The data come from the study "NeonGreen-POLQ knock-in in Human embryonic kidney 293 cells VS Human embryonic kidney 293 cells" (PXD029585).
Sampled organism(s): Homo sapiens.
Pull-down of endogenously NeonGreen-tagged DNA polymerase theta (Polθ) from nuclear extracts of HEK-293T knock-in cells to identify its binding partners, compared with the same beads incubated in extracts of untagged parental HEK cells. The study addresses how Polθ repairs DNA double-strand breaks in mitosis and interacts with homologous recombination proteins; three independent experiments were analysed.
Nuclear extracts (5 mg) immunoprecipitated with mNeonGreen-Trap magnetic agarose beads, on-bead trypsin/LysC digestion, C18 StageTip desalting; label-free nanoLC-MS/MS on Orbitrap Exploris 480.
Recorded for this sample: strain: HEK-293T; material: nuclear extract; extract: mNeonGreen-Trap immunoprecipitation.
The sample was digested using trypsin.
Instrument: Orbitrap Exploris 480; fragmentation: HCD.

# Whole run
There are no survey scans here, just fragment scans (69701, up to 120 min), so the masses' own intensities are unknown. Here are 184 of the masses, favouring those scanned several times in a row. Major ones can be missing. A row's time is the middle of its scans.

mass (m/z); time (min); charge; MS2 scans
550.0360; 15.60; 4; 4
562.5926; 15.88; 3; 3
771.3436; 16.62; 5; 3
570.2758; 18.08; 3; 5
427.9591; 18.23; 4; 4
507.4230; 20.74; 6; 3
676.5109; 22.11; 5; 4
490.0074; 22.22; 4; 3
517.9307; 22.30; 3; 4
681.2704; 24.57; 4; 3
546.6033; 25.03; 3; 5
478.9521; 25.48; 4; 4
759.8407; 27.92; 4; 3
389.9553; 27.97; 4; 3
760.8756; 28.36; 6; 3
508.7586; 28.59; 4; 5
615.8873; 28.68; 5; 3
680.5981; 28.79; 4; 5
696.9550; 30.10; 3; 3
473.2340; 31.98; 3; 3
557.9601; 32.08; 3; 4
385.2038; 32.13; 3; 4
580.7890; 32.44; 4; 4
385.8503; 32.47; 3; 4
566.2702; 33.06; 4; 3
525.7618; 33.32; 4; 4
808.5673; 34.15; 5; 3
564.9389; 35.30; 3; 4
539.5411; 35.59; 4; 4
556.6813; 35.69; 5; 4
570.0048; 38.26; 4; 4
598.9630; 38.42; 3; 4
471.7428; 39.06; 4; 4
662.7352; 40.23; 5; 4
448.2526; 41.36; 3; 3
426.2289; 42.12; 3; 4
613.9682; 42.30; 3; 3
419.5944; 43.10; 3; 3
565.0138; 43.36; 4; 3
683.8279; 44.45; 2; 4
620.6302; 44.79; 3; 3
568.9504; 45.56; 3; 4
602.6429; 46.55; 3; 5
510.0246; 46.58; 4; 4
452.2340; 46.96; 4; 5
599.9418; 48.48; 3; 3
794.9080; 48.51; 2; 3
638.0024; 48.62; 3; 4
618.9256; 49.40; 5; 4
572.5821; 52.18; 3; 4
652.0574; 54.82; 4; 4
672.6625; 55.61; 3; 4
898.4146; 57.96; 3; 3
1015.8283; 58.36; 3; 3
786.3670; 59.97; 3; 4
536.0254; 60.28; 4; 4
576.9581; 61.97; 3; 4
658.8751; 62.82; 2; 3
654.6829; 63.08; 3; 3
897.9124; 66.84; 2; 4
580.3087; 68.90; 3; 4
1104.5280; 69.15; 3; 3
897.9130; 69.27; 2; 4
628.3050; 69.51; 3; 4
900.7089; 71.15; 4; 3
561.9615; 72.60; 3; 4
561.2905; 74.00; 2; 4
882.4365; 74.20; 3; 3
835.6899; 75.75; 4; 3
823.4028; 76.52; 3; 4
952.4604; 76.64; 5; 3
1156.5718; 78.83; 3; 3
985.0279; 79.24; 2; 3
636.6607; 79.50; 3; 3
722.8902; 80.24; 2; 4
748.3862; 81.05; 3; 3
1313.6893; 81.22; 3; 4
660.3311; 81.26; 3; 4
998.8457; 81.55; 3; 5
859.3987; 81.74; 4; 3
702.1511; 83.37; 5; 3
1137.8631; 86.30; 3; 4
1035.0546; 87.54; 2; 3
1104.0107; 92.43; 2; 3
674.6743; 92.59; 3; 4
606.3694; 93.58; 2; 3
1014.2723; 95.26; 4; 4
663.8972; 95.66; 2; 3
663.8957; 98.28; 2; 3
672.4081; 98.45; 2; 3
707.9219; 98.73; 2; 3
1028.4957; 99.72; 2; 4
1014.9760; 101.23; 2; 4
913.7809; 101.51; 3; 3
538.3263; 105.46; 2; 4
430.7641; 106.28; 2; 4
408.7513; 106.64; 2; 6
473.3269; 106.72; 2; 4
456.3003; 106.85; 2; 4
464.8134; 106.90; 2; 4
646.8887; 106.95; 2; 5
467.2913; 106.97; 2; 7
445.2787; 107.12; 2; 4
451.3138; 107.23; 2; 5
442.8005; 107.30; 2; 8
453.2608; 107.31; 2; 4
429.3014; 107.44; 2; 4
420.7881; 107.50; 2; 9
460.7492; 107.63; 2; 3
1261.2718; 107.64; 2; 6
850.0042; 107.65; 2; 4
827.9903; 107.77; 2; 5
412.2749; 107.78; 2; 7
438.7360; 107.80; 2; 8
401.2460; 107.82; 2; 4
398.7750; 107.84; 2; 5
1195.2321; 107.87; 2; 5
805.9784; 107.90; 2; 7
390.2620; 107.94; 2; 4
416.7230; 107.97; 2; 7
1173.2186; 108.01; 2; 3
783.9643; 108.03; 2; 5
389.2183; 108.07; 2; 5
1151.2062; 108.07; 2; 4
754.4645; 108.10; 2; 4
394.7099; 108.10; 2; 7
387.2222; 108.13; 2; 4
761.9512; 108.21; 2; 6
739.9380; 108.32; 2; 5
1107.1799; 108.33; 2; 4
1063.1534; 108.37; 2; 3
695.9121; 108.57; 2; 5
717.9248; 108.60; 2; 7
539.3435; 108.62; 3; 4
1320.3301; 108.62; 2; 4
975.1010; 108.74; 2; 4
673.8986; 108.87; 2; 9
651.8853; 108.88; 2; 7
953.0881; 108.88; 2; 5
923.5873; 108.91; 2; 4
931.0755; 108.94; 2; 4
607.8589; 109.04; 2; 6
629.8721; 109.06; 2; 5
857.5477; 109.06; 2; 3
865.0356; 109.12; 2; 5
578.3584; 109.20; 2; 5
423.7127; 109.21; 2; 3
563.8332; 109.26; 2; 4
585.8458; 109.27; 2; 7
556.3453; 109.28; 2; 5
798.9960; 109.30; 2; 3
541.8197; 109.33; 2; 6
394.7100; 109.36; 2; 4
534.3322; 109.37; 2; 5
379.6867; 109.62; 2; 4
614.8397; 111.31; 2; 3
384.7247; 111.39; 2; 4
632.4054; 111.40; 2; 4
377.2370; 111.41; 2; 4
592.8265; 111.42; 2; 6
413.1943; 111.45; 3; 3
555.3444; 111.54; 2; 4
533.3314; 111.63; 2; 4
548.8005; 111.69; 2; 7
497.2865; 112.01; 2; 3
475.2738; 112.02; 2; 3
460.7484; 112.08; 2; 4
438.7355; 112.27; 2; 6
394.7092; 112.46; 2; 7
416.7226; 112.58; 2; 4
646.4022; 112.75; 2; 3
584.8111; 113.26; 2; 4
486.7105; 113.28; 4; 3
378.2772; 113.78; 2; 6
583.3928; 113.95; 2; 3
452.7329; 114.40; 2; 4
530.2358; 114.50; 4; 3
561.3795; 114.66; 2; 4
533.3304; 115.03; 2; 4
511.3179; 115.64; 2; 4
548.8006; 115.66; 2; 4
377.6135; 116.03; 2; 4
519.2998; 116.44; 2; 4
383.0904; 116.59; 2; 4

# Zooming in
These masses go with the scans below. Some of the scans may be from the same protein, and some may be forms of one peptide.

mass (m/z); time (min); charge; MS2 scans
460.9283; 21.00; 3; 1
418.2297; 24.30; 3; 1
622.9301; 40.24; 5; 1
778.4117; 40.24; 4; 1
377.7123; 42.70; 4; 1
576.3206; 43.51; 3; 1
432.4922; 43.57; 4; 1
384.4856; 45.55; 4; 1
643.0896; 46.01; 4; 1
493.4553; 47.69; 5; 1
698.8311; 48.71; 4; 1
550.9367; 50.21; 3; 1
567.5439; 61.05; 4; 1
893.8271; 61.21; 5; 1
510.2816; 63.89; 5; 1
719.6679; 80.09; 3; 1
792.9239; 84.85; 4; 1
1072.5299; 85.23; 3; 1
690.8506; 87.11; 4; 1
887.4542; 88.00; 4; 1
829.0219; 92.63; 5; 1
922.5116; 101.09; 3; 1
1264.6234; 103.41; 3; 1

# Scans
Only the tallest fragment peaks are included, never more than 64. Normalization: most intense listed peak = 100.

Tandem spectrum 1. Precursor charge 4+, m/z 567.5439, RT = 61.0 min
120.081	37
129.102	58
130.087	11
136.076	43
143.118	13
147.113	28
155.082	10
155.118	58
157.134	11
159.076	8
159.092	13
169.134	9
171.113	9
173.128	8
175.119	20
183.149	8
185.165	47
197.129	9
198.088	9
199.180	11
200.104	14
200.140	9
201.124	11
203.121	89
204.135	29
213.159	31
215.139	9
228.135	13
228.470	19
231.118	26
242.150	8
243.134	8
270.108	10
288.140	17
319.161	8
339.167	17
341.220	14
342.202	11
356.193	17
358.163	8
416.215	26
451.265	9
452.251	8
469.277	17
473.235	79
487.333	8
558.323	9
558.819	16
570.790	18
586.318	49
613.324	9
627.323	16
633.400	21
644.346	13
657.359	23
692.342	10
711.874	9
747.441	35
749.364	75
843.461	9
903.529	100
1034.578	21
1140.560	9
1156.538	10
Call: VLEFKAHEGEIEDLALGPDGK 0.99
Source protein: Guanine nucleotide-exchange factor SEC12 (PREB, Q9HCU5)
Annotation: {"473.235": "y5", "749.364": "b13++", "129.102": "y1-H2O", "586.318": "y6", "185.165": "a2", "120.081": "Imm-F", "213.159": "b2", "204.135": "y2", "147.113": "y1", "416.215": "y4", "657.359": "y7", "570.790": "b10++", "627.323": "b11++", "342.202": "b3", "130.087": "y1-NH3", "270.108": "internal-GPD", "1140.560": "b10", "242.150": "internal-ALG", "319.161": "y3", "358.163": "internal-IED"}
Probable second peptide in the scan: VMGVNPYILK [z=2] - b2 231.118, b3 288.140, y5 633.400, y6 747.441, y8 903.529

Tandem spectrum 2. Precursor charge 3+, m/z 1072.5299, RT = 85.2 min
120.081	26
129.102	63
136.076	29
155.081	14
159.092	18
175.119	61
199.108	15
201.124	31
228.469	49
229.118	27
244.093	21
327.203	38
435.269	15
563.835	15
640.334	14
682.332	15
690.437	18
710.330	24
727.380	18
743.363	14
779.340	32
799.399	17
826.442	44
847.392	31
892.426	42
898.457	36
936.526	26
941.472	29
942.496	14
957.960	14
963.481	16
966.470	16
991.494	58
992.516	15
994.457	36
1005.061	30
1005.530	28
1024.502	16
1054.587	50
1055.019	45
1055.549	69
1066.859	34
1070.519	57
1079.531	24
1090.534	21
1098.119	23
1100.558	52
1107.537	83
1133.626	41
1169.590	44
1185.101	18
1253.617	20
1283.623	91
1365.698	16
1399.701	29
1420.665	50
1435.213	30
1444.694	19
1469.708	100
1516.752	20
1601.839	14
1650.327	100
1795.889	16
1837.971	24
Call: DLVGMGHHFLPSEPTKWNVEDVYEFIR 0.99
Source protein: Polyhomeotic-like protein 2 (PHC2, Q8IXK0)
Annotation: {"1469.708": "y11", "1283.623": "y10", "1107.537": "b10", "175.119": "y1", "1070.519": "y8", "1420.665": "b13", "1055.019": "y17++", "826.442": "y6", "1169.590": "y9", "327.203": "internal-PTK", "898.457": "y14++", "994.457": "b9", "1066.859": "p-NH3+++", "847.392": "b8", "201.124": "a2", "941.472": "y7", "136.076": "Imm-Y", "229.118": "b2", "120.081": "Imm-F", "710.330": "b7", "1253.617": "y20++", "1444.694": "y24++", "159.092": "Imm-W", "1185.101": "y19++", "727.380": "y5", "799.399": "y12++", "1795.889": "y14", "199.108": "internal-PT", "682.332": "a7", "435.269": "y3", "640.334": "internal-PSEPTK", "957.960": "b17-H2O++"}

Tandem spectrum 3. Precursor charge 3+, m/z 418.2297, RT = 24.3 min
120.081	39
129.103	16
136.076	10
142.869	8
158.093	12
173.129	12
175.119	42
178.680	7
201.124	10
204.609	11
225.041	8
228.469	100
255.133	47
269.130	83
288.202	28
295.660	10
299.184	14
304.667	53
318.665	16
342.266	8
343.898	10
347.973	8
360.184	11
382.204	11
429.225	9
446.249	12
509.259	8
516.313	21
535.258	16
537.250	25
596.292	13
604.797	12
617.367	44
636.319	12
Call: HRNEVTVELR 0.99
Source protein: Importin subunit alpha-4 (KPNA3, O00505)
Annotation: {"269.130": "b4++", "617.367": "y5", "175.119": "y1", "288.202": "y2", "537.250": "b4", "516.313": "y4", "318.665": "b5++", "636.319": "b5", "173.129": "internal-VT-CO", "158.093": "y1-NH3", "204.609": "b3++", "360.184": "b6-H2O++", "201.124": "internal-VT", "509.259": "a4"}

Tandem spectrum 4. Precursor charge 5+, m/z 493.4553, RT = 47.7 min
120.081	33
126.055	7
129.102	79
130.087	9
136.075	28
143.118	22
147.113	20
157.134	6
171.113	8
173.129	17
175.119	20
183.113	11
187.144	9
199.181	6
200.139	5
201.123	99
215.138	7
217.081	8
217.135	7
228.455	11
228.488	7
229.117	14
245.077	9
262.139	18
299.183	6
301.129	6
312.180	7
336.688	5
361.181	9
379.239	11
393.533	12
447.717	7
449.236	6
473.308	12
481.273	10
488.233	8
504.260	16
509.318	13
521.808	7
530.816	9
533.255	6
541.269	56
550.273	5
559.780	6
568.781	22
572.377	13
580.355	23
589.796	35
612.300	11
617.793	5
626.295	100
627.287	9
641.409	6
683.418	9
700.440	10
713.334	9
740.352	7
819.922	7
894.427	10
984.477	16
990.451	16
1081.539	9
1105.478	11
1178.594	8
Call: LGLNQHYPSFKPPPFQYHHR 0.90
Source protein: PR domain zinc finger protein 2 (PRDM2, Q13029)
Annotation: {"541.269": "y8++", "589.796": "y9++", "120.081": "Imm-F", "136.075": "Imm-Y", "143.118": "a2", "175.119": "y1", "984.477": "y7", "393.533": "y9+++", "612.300": "y4", "361.181": "y8+++", "1081.539": "y8", "1178.594": "y9", "171.113": "b2", "740.352": "y5", "312.180": "y2", "449.236": "y3"}

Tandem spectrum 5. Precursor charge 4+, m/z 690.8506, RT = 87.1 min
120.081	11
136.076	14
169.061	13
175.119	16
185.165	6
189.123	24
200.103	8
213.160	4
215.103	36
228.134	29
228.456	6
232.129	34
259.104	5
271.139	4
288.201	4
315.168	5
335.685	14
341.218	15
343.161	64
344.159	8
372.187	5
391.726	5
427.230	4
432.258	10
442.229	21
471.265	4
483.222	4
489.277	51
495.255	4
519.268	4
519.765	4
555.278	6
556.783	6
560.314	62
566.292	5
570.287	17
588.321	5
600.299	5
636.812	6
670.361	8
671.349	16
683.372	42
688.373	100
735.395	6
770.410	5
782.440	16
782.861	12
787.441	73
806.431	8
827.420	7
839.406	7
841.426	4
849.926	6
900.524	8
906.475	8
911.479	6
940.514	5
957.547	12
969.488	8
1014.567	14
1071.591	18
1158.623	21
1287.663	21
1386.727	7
Call: ARAVDLMTHNYYELLYAFHIYR as its M+1 isotope 0.90
Annotation: {"175.119": "y1", "136.076": "Imm-Y", "782.861": "b13++", "120.081": "Imm-F", "969.488": "y7", "806.431": "y6", "839.406": "b14++", "636.812": "b11++", "555.278": "b10++", "735.395": "y5", "588.321": "y4", "841.426": "b8-NH3"}

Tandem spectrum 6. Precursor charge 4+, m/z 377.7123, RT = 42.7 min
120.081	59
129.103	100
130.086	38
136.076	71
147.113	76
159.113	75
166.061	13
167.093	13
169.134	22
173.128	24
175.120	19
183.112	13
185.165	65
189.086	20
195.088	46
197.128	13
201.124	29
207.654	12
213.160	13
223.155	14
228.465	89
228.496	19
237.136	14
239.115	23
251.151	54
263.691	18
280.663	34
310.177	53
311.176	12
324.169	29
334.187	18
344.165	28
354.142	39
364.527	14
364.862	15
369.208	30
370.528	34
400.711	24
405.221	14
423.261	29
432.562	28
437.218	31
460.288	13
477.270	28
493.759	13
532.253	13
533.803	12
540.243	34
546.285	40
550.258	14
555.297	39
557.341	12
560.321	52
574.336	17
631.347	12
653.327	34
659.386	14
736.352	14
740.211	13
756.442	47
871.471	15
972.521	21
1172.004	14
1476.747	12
Call: VLSVHTDPVHLYK 0.99
Source protein: Ras GTPase-activating-like protein IQGAP3 (IQGAP3, Q86VI3)
Annotation: {"129.103": "y1-H2O", "147.113": "y1", "136.076": "Imm-Y", "185.165": "a2", "310.177": "y2", "560.321": "y4", "756.442": "y6", "546.285": "y9-H2O++", "354.142": "internal-HTD", "555.297": "y9++", "130.086": "y1-NH3", "370.528": "y9+++", "280.663": "y4++", "324.169": "internal-SVH", "423.261": "y3", "432.562": "y11+++", "972.521": "y8", "334.187": "internal-PVH", "871.471": "y7", "659.386": "y5", "213.160": "b2"}

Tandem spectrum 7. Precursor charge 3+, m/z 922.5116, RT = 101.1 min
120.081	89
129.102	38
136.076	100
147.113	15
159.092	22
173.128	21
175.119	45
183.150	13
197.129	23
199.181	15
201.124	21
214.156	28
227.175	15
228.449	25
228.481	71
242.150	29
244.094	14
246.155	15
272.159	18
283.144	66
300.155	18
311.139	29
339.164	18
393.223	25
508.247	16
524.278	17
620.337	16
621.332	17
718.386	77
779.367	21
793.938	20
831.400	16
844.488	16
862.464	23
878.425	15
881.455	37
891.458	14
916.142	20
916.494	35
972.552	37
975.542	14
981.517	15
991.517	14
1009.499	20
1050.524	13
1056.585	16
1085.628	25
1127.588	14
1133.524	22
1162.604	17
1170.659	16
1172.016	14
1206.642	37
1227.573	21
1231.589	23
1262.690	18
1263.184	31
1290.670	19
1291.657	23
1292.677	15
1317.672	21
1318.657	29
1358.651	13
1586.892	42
Call: QLLADIIQFHPGDTLKEILSLSASR 0.90
Source protein: Ras GTPase-activating-like protein IQGAP3 (IQGAP3, Q86VI3)
Annotation: {"120.081": "Imm-F", "175.119": "y1", "1586.892": "y15", "916.494": "p-H2O+++", "1263.184": "y23++ M+1", "242.150": "b2", "214.156": "a2", "1085.628": "y10-H2O", "862.464": "y16++", "793.938": "y15++", "1262.690": "y23++", "272.159": "internal-LSA", "300.155": "internal-LAD", "524.278": "b5-NH3", "1162.604": "b10-NH3", "1056.585": "y19++", "620.337": "y6", "975.542": "y9", "991.517": "y18-NH3++"}

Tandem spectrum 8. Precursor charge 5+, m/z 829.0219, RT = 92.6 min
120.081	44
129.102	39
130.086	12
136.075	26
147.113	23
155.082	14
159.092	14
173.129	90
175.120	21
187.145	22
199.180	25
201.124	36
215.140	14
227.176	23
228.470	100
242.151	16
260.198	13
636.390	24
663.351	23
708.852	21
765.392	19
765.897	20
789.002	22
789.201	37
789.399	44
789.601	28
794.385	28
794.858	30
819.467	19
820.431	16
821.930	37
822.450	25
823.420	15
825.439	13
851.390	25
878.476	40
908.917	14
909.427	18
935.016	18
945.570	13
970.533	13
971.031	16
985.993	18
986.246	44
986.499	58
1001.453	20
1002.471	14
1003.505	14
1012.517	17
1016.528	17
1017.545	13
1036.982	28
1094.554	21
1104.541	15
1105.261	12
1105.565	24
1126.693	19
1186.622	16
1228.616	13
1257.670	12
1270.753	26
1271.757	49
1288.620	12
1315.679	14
Call: SLPGCQEIAEEFRAQEIDGQALLLLKEDHLMSAMNIK 0.90
Source protein: Polyhomeotic-like protein 2 (PHC2, Q8IXK0)
Annotation: {"173.129": "a2", "120.081": "Imm-F", "789.399": "y35^5 M+2", "878.476": "y15++", "129.102": "y1-H2O", "789.201": "y35^5 M+1", "821.930": "y14++", "201.124": "b2", "789.601": "y35^5 M+3", "794.385": "y7", "663.351": "y6", "147.113": "y1", "789.002": "y35^5", "708.852": "y12++", "765.897": "y13++ M+1", "765.392": "y13++", "935.016": "y16++", "971.031": "y17++ M+1", "260.198": "y2", "1228.616": "y32+++", "970.533": "y17++", "1288.620": "y11", "130.086": "y1-NH3"}

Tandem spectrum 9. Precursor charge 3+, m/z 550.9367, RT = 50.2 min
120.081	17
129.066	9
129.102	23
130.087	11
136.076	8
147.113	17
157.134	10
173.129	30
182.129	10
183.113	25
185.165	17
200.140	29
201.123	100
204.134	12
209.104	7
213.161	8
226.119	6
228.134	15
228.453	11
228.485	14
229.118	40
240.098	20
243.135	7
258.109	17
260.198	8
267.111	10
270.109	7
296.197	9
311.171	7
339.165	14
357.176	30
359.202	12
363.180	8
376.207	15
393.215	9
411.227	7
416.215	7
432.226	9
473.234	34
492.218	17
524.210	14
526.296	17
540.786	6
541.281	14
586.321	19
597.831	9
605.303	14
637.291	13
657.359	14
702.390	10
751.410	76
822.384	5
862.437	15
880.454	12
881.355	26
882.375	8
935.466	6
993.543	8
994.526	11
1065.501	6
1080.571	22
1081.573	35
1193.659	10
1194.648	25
Relative to scan 1, the neutral mass is about 616.36 Da lighter. The peaks in common include scan 1's y1, y2, y4, y5, y6 and y7. Shifted by that mass: scan 1's b10 to 524.210 (b5 here).
Call: AHEGEIEDLALGPDGK 0.99
Source protein: Guanine nucleotide-exchange factor SEC12 (PREB, Q9HCU5)
Annotation: {"473.234": "y5", "881.355": "b8", "129.102": "y1-H2O", "586.321": "y6", "147.113": "y1", "657.359": "y7", "524.210": "b5", "637.291": "b6", "204.134": "y2", "130.087": "y1-NH3", "416.215": "y4", "209.104": "b2", "1065.501": "b10"}
Probable second peptide in the scan: VEQVLSLEPQHELK [z=3] - b2 229.118, y2 260.198, b3 357.176, y4 526.296, y6 751.410, y7 880.454, y8 993.543, y9 1080.571, y10 1193.659

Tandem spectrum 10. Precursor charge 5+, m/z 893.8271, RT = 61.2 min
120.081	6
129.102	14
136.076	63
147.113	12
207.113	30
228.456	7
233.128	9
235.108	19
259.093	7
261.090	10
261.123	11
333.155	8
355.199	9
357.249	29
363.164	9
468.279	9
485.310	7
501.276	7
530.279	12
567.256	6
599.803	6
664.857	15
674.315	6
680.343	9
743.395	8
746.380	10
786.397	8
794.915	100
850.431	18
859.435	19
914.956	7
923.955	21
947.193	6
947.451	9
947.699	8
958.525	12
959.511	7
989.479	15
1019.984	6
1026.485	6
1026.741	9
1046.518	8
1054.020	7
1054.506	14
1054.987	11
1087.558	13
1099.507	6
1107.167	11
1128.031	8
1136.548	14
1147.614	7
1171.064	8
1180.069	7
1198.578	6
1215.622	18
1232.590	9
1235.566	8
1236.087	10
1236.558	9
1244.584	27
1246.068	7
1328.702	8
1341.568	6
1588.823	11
Call: YAQGFLPEKLPQQDHTTTTDSEMEEPYLQESKEEGAPLK 0.99
Source protein: Polyhomeotic-like protein 2 (PHC2, Q8IXK0)
Annotation: {"794.915": "y14++", "136.076": "Imm-Y", "207.113": "a2", "357.249": "y3", "1244.584": "b22++", "923.955": "y16++", "859.435": "y15++", "235.108": "b2", "1215.622": "y11", "850.431": "y15-H2O++", "989.479": "y17++", "664.857": "y12++", "129.102": "y1-H2O", "1136.548": "b20++", "1087.558": "y10", "530.279": "y14+++", "958.525": "y9", "147.113": "y1", "1588.823": "y14", "261.123": "internal-PY", "261.090": "internal-EM", "233.128": "internal-PY-CO", "363.164": "b3", "468.279": "y5-NH3", "680.343": "b6", "355.199": "internal-PEK", "333.155": "internal-QGF", "1328.702": "y12", "786.397": "y14-NH3++", "743.395": "y7", "1171.064": "b21-H2O++", "1128.031": "b20-NH3++", "485.310": "y5", "259.093": "internal-EE", "1147.614": "b10", "1180.069": "b21++", "914.956": "y16-H2O++", "120.081": "Imm-F", "567.256": "b5", "599.803": "y11-NH3++"}

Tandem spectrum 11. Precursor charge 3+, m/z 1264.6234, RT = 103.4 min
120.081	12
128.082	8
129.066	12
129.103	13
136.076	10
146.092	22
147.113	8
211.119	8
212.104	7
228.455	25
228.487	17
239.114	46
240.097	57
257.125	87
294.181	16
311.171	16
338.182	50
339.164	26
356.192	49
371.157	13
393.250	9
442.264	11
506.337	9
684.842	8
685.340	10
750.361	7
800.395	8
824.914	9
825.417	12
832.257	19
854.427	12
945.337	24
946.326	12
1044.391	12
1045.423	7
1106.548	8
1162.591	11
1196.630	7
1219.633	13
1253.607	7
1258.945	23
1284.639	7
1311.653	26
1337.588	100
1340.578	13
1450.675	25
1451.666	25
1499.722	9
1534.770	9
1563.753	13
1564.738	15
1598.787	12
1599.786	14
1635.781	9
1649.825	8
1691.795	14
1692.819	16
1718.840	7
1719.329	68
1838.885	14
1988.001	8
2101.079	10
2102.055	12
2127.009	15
Call: SGQLPTSSNLEANISCSLNELTYNNLPANENQNLK as its M+1 isotope 0.35
Source protein: Partner and localizer of BRCA2 (PALB2, Q86YC2), if the peptide is right
Annotation: {"129.103": "y1-H2O", "2102.055": "y18", "136.076": "Imm-Y", "685.340": "y12++ M+1", "1499.722": "b15", "684.842": "y12++", "147.113": "y1"}

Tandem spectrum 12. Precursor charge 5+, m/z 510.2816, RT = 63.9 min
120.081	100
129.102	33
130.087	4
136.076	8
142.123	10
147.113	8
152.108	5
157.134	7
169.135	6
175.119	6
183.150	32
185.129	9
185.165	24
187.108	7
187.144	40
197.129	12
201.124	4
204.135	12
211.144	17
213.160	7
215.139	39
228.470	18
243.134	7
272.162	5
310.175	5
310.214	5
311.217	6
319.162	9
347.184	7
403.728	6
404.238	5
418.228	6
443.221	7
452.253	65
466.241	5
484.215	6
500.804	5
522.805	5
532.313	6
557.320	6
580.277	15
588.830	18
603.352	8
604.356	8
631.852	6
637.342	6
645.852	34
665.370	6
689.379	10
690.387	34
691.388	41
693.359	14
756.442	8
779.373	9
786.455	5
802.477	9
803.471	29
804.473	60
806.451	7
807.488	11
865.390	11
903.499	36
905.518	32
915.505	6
Against scan 6, the neutral mass is about 1039.55 Da heavier. Shared peaks include scan 6's b2, y1, y2 and y6.
Call: VIQDVLEDKVLSVHTDPVHLYK 0.60
Source protein: Ras GTPase-activating-like protein IQGAP3 (IQGAP3, Q86VI3), if the peptide is right
Annotation: {"129.102": "y1-H2O", "185.165": "a2", "136.076": "Imm-Y", "756.442": "y6", "147.113": "y1", "213.160": "b2", "310.175": "y2", "130.087": "y1-NH3"}
Probable second peptide in the scan: LAIKPFHPSANNFPIPLLHMHR [z=5] - y1 175.119, b2 185.129, y3 443.221, y4 580.277, y5 693.359, y6 806.451, b7 807.488, y7 903.499

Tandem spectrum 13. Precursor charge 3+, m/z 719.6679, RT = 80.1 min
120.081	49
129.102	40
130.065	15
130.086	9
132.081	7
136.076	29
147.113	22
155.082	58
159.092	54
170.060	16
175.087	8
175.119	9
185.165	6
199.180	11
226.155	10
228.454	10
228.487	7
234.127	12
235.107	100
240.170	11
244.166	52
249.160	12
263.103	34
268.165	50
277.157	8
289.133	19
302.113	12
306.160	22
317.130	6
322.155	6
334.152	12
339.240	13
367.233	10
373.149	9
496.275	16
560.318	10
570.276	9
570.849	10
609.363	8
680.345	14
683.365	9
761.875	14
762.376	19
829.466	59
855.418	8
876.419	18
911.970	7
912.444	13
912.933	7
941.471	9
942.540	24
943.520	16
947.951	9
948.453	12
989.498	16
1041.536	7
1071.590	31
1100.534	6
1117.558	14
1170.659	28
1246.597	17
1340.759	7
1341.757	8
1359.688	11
Call: DFADWYLEQLNSDREQK 0.99
Source protein: Ras GTPase-activating-like protein IQGAP3 (IQGAP3, Q86VI3)
Annotation: {"235.107": "a2", "159.092": "Imm-W", "120.081": "Imm-F", "129.102": "y1-H2O", "263.103": "b2", "136.076": "Imm-Y", "147.113": "y1", "762.376": "y6", "876.419": "y7", "1246.597": "y10", "989.498": "y8", "761.875": "y12++", "1117.558": "y9", "680.345": "y11++", "912.444": "y14++", "948.453": "y15++ M+1", "1359.688": "y11", "560.318": "y4", "947.951": "y15++", "373.149": "internal-ADW", "130.086": "y1-NH3", "1100.534": "y9-NH3"}

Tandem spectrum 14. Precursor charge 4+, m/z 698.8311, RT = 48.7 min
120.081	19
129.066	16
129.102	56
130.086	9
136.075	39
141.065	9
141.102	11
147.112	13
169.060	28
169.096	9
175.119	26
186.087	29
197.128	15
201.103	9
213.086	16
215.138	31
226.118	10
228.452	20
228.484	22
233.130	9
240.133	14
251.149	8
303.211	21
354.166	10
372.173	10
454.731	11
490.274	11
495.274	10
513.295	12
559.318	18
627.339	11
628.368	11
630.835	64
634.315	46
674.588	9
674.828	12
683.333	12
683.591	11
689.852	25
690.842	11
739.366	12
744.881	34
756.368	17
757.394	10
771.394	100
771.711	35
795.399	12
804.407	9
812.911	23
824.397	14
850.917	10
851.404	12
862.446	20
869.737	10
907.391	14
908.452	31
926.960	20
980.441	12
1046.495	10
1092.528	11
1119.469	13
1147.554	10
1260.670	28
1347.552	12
Call: GQGPSAEAHEGAPDPMPAALHPEEVAAR 0.90
Source protein: Ribonucleoprotein PTB-binding 2 (RAVER2, Q9HCJ3)
Annotation: {"771.394": "y7", "630.835": "y12++", "744.881": "y14++", "908.452": "y8", "186.087": "b2", "1260.670": "y12", "169.060": "b2-NH3", "175.119": "y1", "240.133": "internal-PAA", "490.274": "internal-PAALH", "454.731": "y8++", "226.118": "internal-GAP", "869.737": "y26+++", "850.917": "y16++"}

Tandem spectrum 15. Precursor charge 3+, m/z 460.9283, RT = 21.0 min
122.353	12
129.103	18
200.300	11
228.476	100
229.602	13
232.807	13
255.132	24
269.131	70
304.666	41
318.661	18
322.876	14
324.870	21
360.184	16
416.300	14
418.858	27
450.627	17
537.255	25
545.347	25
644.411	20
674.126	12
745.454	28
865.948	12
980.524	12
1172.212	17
Relative to scan 3, the neutral mass is about 128.10 Da heavier. Recurring here: scan 3's b4, b4++ and b5++. Shifted by that mass: scan 3's y2 to 416.300 (y3 here), y4 to 644.411 (y5 here), y5 to 745.454 (y6 here).
Call: HRNEVTVELRK 0.99
Source protein: Importin subunit alpha-4 (KPNA3, O00505)
Annotation: {"269.131": "b4++", "745.454": "y6", "537.255": "b4", "545.347": "y4", "644.411": "y5", "318.661": "b5++", "129.103": "y1-H2O", "360.184": "b6-H2O++", "416.300": "y3"}

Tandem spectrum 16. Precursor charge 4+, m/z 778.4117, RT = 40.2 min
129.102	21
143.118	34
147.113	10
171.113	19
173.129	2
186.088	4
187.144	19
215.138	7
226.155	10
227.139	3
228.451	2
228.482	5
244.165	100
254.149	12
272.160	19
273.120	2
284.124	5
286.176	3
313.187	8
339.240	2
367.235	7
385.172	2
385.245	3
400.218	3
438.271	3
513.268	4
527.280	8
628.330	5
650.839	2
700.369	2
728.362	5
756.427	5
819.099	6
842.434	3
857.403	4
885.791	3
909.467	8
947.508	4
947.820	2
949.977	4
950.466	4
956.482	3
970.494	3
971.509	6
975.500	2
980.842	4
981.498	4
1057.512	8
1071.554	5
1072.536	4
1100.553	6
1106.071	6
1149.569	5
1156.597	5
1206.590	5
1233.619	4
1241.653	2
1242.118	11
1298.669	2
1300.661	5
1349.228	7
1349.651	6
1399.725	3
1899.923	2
Call: AVTIANSPSKPSEKDSVVSLESQKTPADPK 0.90
Source protein: Serum response factor-binding protein 1 (SRFBP1, Q8NEF9)
Annotation: {"244.165": "y2", "143.118": "a2", "129.102": "y1-H2O", "187.144": "internal-TI-CO", "171.113": "b2", "272.160": "b3", "254.149": "b3-H2O", "226.155": "y2-H2O", "147.113": "y1", "909.467": "y26+++", "313.187": "internal-PSK", "527.280": "y5", "367.235": "b4-H2O", "215.138": "internal-TI", "1100.553": "y10", "971.509": "y9", "628.330": "y6", "284.124": "internal-PAD", "756.427": "y7", "1071.554": "y20++", "1300.661": "y12", "980.842": "y28+++", "1233.619": "b24-NH3++", "186.088": "internal-AN", "956.482": "b28+++", "385.245": "b4", "842.434": "y16-NH3++", "227.139": "y2-NH3", "286.176": "internal-TIA", "400.218": "internal-TIAN", "970.494": "y18-H2O++", "885.791": "y25+++", "1399.725": "y13", "438.271": "b5-H2O", "700.369": "y13++", "385.172": "internal-TPAD", "650.839": "y12++", "273.120": "internal-ANS"}

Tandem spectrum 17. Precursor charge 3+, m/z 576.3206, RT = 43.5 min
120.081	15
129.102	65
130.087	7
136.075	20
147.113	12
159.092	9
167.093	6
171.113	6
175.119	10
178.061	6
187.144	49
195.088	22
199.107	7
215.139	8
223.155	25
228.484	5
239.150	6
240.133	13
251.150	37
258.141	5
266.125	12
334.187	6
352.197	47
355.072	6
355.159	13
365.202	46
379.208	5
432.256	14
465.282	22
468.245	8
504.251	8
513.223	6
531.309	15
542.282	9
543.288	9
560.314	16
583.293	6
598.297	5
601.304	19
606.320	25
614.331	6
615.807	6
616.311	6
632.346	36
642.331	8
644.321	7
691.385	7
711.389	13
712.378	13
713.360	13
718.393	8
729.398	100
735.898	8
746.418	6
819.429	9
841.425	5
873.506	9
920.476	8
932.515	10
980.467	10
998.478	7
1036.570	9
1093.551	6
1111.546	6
Call: KQPSLHYTAAQLLEK 0.90
Source protein: Ras GTPase-activating-like protein IQGAP3 (IQGAP3, Q86VI3)
Annotation: {"129.102": "y1-H2O", "136.075": "Imm-Y", "120.081": "b2-H2O++", "240.133": "b2-NH3", "147.113": "y1", "1036.570": "y9", "873.506": "y8", "735.898": "y13++", "691.385": "b6", "130.087": "y1-NH3", "239.150": "b2-H2O", "258.141": "y2-H2O"}
Probable second peptide in the scan: TIHLPEQLKEDGTLPTNNRK [z=4] - b2 215.139, b3 352.197, b4 465.282, y5 632.346, y6 729.398, b7 819.429, b8 932.515

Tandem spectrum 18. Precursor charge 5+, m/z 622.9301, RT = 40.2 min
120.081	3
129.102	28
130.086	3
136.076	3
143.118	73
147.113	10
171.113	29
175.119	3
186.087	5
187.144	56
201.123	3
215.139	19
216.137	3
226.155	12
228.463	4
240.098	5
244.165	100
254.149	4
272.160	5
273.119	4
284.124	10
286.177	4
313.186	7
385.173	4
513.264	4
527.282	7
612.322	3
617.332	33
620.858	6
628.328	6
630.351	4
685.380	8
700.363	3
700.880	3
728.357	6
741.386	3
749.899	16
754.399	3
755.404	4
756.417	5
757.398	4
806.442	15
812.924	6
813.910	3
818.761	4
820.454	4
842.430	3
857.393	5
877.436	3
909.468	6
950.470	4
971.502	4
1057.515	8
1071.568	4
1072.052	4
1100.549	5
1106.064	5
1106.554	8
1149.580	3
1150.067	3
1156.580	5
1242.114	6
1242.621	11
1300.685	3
The same neutral mass as scan 16, in a different charge state and at about the same time. Recurring here: scan 16's y6, y7, y9, y10, y12, y13++, y20++ and y26+++.
Call: AVTIANSPSKPSEKDSVVSLESQKTPADPK 0.99
Source protein: Serum response factor-binding protein 1 (SRFBP1, Q8NEF9)
Annotation: {"244.165": "y2", "143.118": "a2", "187.144": "internal-TI-CO", "171.113": "b2", "129.102": "y1-H2O", "215.139": "internal-TI", "749.899": "y14++", "226.155": "y2-H2O", "147.113": "y1", "284.124": "internal-PAD", "527.282": "y5", "313.186": "internal-PSK", "628.328": "y6", "909.468": "y26+++", "272.160": "b3", "1100.549": "y10", "186.087": "internal-AN", "756.417": "y7", "273.119": "internal-ANS", "971.502": "y9", "818.761": "y23+++", "1071.568": "y20++", "385.173": "internal-TPAD", "286.177": "internal-TIA", "254.149": "b3-H2O", "757.398": "y21+++", "201.123": "internal-VT", "700.363": "y13++", "842.430": "y16-NH3++", "1300.685": "y12", "130.086": "y1-NH3", "754.399": "b8", "741.386": "y14-NH3++"}

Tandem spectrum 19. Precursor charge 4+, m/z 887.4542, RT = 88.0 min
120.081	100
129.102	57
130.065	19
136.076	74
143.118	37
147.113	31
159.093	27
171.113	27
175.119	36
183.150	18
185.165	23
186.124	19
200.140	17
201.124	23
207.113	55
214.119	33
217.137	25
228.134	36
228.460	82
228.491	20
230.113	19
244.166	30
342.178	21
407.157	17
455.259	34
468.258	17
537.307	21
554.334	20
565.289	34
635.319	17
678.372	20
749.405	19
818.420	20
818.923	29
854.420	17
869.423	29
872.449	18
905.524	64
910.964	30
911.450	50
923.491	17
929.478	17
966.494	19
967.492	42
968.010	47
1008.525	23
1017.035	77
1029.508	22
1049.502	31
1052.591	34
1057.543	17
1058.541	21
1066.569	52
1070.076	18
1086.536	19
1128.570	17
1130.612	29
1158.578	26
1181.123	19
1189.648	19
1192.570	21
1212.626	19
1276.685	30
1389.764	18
Call: AVGNIVTGTDEQTQVVLNCDVLSHFPNLLSHPK as its M+1 isotope 0.50; AVGNIVTGTDEQ(+0.98)TQVVLNCDVLSHFPNLLSHPK 0.45
Source protein: Importin subunit alpha-4 (KPNA3, O00505)
Annotation for the first candidate: {"120.081": "Imm-F", "1017.035": "y18++", "905.524": "y8", "129.102": "y1-H2O", "1066.569": "y19++", "911.450": "b10-NH3", "967.492": "y17++", "143.118": "a2", "228.134": "b3", "1052.591": "y9", "455.259": "b5", "147.113": "y1", "1276.685": "y11", "244.166": "y2", "910.964": "y16++", "1130.612": "y20++", "171.113": "b2", "201.124": "internal-VT", "1008.525": "y18-NH3++", "342.178": "b4", "537.307": "b6-NH3", "678.372": "y18+++", "554.334": "b6", "230.113": "internal-QT", "1189.648": "y10", "1181.123": "y21++", "1389.764": "y12", "200.140": "a3", "468.258": "y4"}

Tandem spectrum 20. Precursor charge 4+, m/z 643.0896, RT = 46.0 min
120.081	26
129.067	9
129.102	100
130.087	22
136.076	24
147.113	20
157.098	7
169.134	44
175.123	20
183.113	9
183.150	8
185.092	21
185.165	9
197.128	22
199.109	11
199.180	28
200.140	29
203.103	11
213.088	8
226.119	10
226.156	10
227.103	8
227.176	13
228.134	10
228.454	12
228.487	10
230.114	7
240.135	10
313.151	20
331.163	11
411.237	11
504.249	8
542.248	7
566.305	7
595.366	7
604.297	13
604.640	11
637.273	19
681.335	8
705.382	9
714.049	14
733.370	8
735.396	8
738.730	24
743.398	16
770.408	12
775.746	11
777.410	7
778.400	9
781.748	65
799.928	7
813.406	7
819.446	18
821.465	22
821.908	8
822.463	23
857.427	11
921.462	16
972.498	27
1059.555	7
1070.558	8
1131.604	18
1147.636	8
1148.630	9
Call: TTQVPVTEDLPKEPLGSTNSEAKK 0.90
Source protein: PR domain zinc finger protein 2 (PRDM2, Q13029)
Annotation: {"129.102": "y1-H2O", "972.498": "y18++", "130.087": "y1-NH3", "185.092": "b2-H2O", "313.151": "b3-H2O", "147.113": "y1", "1131.604": "y11", "743.398": "y14++", "921.462": "y9", "714.049": "y20+++", "331.163": "b3", "203.103": "b2", "1070.558": "y20++", "566.305": "y11++", "777.410": "y7", "799.928": "y15++", "542.248": "internal-PVTED"}

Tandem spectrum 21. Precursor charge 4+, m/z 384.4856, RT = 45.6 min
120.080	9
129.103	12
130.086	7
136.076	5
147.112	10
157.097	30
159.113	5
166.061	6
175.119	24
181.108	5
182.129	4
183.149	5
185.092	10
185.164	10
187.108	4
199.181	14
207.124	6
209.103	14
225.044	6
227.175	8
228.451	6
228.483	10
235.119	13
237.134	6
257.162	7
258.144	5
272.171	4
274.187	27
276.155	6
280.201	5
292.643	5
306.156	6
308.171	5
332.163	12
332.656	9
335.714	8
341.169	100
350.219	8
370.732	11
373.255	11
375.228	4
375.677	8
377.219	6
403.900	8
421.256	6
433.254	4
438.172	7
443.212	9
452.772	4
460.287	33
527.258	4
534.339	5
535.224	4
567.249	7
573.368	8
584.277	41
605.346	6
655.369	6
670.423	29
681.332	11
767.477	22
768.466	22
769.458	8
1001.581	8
Call: ILVHAPHPPLSVVR 0.99
Source protein: Ras GTPase-activating-like protein IQGAP3 (IQGAP3, Q86VI3)
Annotation: {"460.287": "y4", "670.423": "y6", "274.187": "y2", "175.119": "y1", "767.477": "y7", "199.181": "a2", "373.255": "y3", "443.212": "internal-HAPH", "403.900": "y11+++", "350.219": "internal-LVH", "227.175": "b2", "1001.581": "y9", "335.714": "y6++", "573.368": "y5", "257.162": "y2-NH3", "605.346": "y11++", "421.256": "b12+++", "306.156": "internal-HAP", "534.339": "b5", "308.171": "internal-VHA", "433.254": "b8++", "452.772": "y8++"}

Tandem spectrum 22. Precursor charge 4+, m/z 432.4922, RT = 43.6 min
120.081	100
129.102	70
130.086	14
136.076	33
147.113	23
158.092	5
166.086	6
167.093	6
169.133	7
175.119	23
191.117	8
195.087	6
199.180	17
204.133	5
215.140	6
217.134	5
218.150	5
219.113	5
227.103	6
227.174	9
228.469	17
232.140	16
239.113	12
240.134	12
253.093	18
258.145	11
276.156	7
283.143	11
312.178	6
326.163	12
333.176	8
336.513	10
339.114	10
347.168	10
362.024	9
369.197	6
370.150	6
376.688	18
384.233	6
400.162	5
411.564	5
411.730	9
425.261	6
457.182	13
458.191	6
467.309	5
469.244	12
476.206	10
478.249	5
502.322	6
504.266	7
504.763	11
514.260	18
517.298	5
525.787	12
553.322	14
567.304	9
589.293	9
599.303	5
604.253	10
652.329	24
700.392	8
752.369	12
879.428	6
Call: KQPSLHYTAAQLLEK 0.90
Source protein: Ras GTPase-activating-like protein IQGAP3 (IQGAP3, Q86VI3)
Annotation: {"120.081": "b2-H2O++", "129.102": "y1-H2O", "136.076": "Imm-Y", "147.113": "y1", "130.086": "y1-NH3", "240.134": "b2-NH3", "469.244": "b8-H2O++", "258.145": "y2-H2O", "504.763": "b9-H2O++", "276.156": "y2", "502.322": "y4", "478.249": "b8++"}

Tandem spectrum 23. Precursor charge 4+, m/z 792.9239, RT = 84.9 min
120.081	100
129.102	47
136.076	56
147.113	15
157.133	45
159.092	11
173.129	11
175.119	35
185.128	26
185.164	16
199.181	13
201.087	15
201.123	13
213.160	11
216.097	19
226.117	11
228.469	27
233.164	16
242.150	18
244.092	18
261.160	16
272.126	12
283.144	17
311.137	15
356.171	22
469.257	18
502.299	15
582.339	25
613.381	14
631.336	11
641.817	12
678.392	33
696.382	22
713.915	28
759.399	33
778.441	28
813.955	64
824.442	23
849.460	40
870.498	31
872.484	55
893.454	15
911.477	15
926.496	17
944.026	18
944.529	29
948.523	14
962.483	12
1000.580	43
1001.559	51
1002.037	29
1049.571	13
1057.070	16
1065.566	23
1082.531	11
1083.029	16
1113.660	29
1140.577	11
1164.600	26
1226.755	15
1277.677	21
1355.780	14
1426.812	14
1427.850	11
Call: FAHLLNQSQQDFLAEAELLKLQEEVVR 0.99
Source protein: Ras GTPase-activating-like protein IQGAP3 (IQGAP3, Q86VI3)
Annotation: {"120.081": "Imm-F", "813.955": "y14++", "872.484": "y7", "1001.559": "y17++", "157.133": "internal-LA-CO", "1000.580": "y8", "175.119": "y1", "678.392": "y11++", "759.399": "y6", "870.498": "y15++", "1113.660": "y9", "944.529": "y16++ M+1", "778.441": "y13++", "713.915": "y12++", "185.128": "internal-LA", "1164.600": "y20-NH3++", "582.339": "b5", "1065.566": "y18++", "824.442": "b7", "696.382": "b6", "356.171": "b3", "216.097": "internal-QS", "469.257": "b4", "244.092": "internal-QD", "242.150": "internal-LQ", "944.026": "y16++", "1057.070": "y18-NH3++", "233.164": "internal-FL-CO", "261.160": "internal-FL", "893.454": "b8-H2O", "911.477": "b8", "201.087": "internal-AE", "502.299": "y4", "1226.755": "y10", "1355.780": "y11", "1426.812": "y12", "641.817": "b11++", "272.126": "internal-AEA", "1140.577": "b20-NH3++", "631.336": "y5"}

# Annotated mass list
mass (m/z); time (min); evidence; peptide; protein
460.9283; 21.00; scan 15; HRNEVTVELRK; KPNA3
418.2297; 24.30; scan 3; HRNEVTVELR; KPNA3
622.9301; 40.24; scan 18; AVTIANSPSKPSEKDSVVSLESQKTPADPK; SRFBP1
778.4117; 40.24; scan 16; AVTIANSPSKPSEKDSVVSLESQKTPADPK; SRFBP1
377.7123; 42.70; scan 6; VLSVHTDPVHLYK; IQGAP3
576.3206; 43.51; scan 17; KQPSLHYTAAQLLEK; IQGAP3
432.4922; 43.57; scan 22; KQPSLHYTAAQLLEK; IQGAP3
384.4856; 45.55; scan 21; ILVHAPHPPLSVVR; IQGAP3
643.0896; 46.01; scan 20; TTQVPVTEDLPKEPLGSTNSEAKK; PRDM2
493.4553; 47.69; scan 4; LGLNQHYPSFKPPPFQYHHR; PRDM2
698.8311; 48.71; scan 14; GQGPSAEAHEGAPDPMPAALHPEEVAAR; RAVER2
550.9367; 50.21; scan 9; AHEGEIEDLALGPDGK; PREB
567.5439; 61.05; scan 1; VLEFKAHEGEIEDLALGPDGK; PREB
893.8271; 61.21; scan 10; YAQGFLPEKLPQQDHTTTTDSEMEEPYLQESKEEGAPLK; PHC2
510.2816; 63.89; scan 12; VIQDVLEDKVLSVHTDPVHLYK (uncertain); IQGAP3, if the peptide is right
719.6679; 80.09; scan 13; DFADWYLEQLNSDREQK; IQGAP3
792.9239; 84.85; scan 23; FAHLLNQSQQDFLAEAELLKLQEEVVR; IQGAP3
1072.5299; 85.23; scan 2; DLVGMGHHFLPSEPTKWNVEDVYEFIR; PHC2
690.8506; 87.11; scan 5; ARAVDLMTHNYYELLYAFHIYR as its M+1 isotope; -
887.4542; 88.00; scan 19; AVGNIVTGTDEQTQVVLNCDVLSHFPNLLSHPK as its M+1 isotope (uncertain); KPNA3
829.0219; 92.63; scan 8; SLPGCQEIAEEFRAQEIDGQALLLLKEDHLMSAMNIK; PHC2
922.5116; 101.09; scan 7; QLLADIIQFHPGDTLKEILSLSASR; IQGAP3
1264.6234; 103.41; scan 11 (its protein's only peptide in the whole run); SGQLPTSSNLEANISCSLNELTYNNLPANENQNLK as its M+1 isotope (only a guess); PALB2, if the peptide is right (rests on one peptide)

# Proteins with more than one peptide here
- Scans 1 and 9: 2 peptides of Guanine nucleotide-exchange factor SEC12 (PREB, Q9HCU5). These scans cover residues 189-209 of its 417 residues.
- Scans 2, 8 and 10: 3 peptides of Polyhomeotic-like protein 2 (PHC2, Q8IXK0). These scans cover residues 601-639 and 778-841 of its 858 residues.
- Scans 3, 15 and 19: 3 peptides of Importin subunit alpha-4 (KPNA3, O00505). These scans cover residues 28-38 and 307-339 of its 521 residues.
- Scans 4 and 20: 2 peptides of PR domain zinc finger protein 2 (PRDM2, Q13029). These scans cover residues 615-638 and 1289-1308 of its 1718 residues.
- Scans 6, 7, 13, 17, 21, 22 and 23: 6 peptides of Ras GTPase-activating-like protein IQGAP3 (IQGAP3, Q86VI3). These scans cover residues 329-345, 842-855, 857-883, 1068-1080, 1371-1395 and 1531-1545 of its 1631 residues. Scan 12 may belong here too.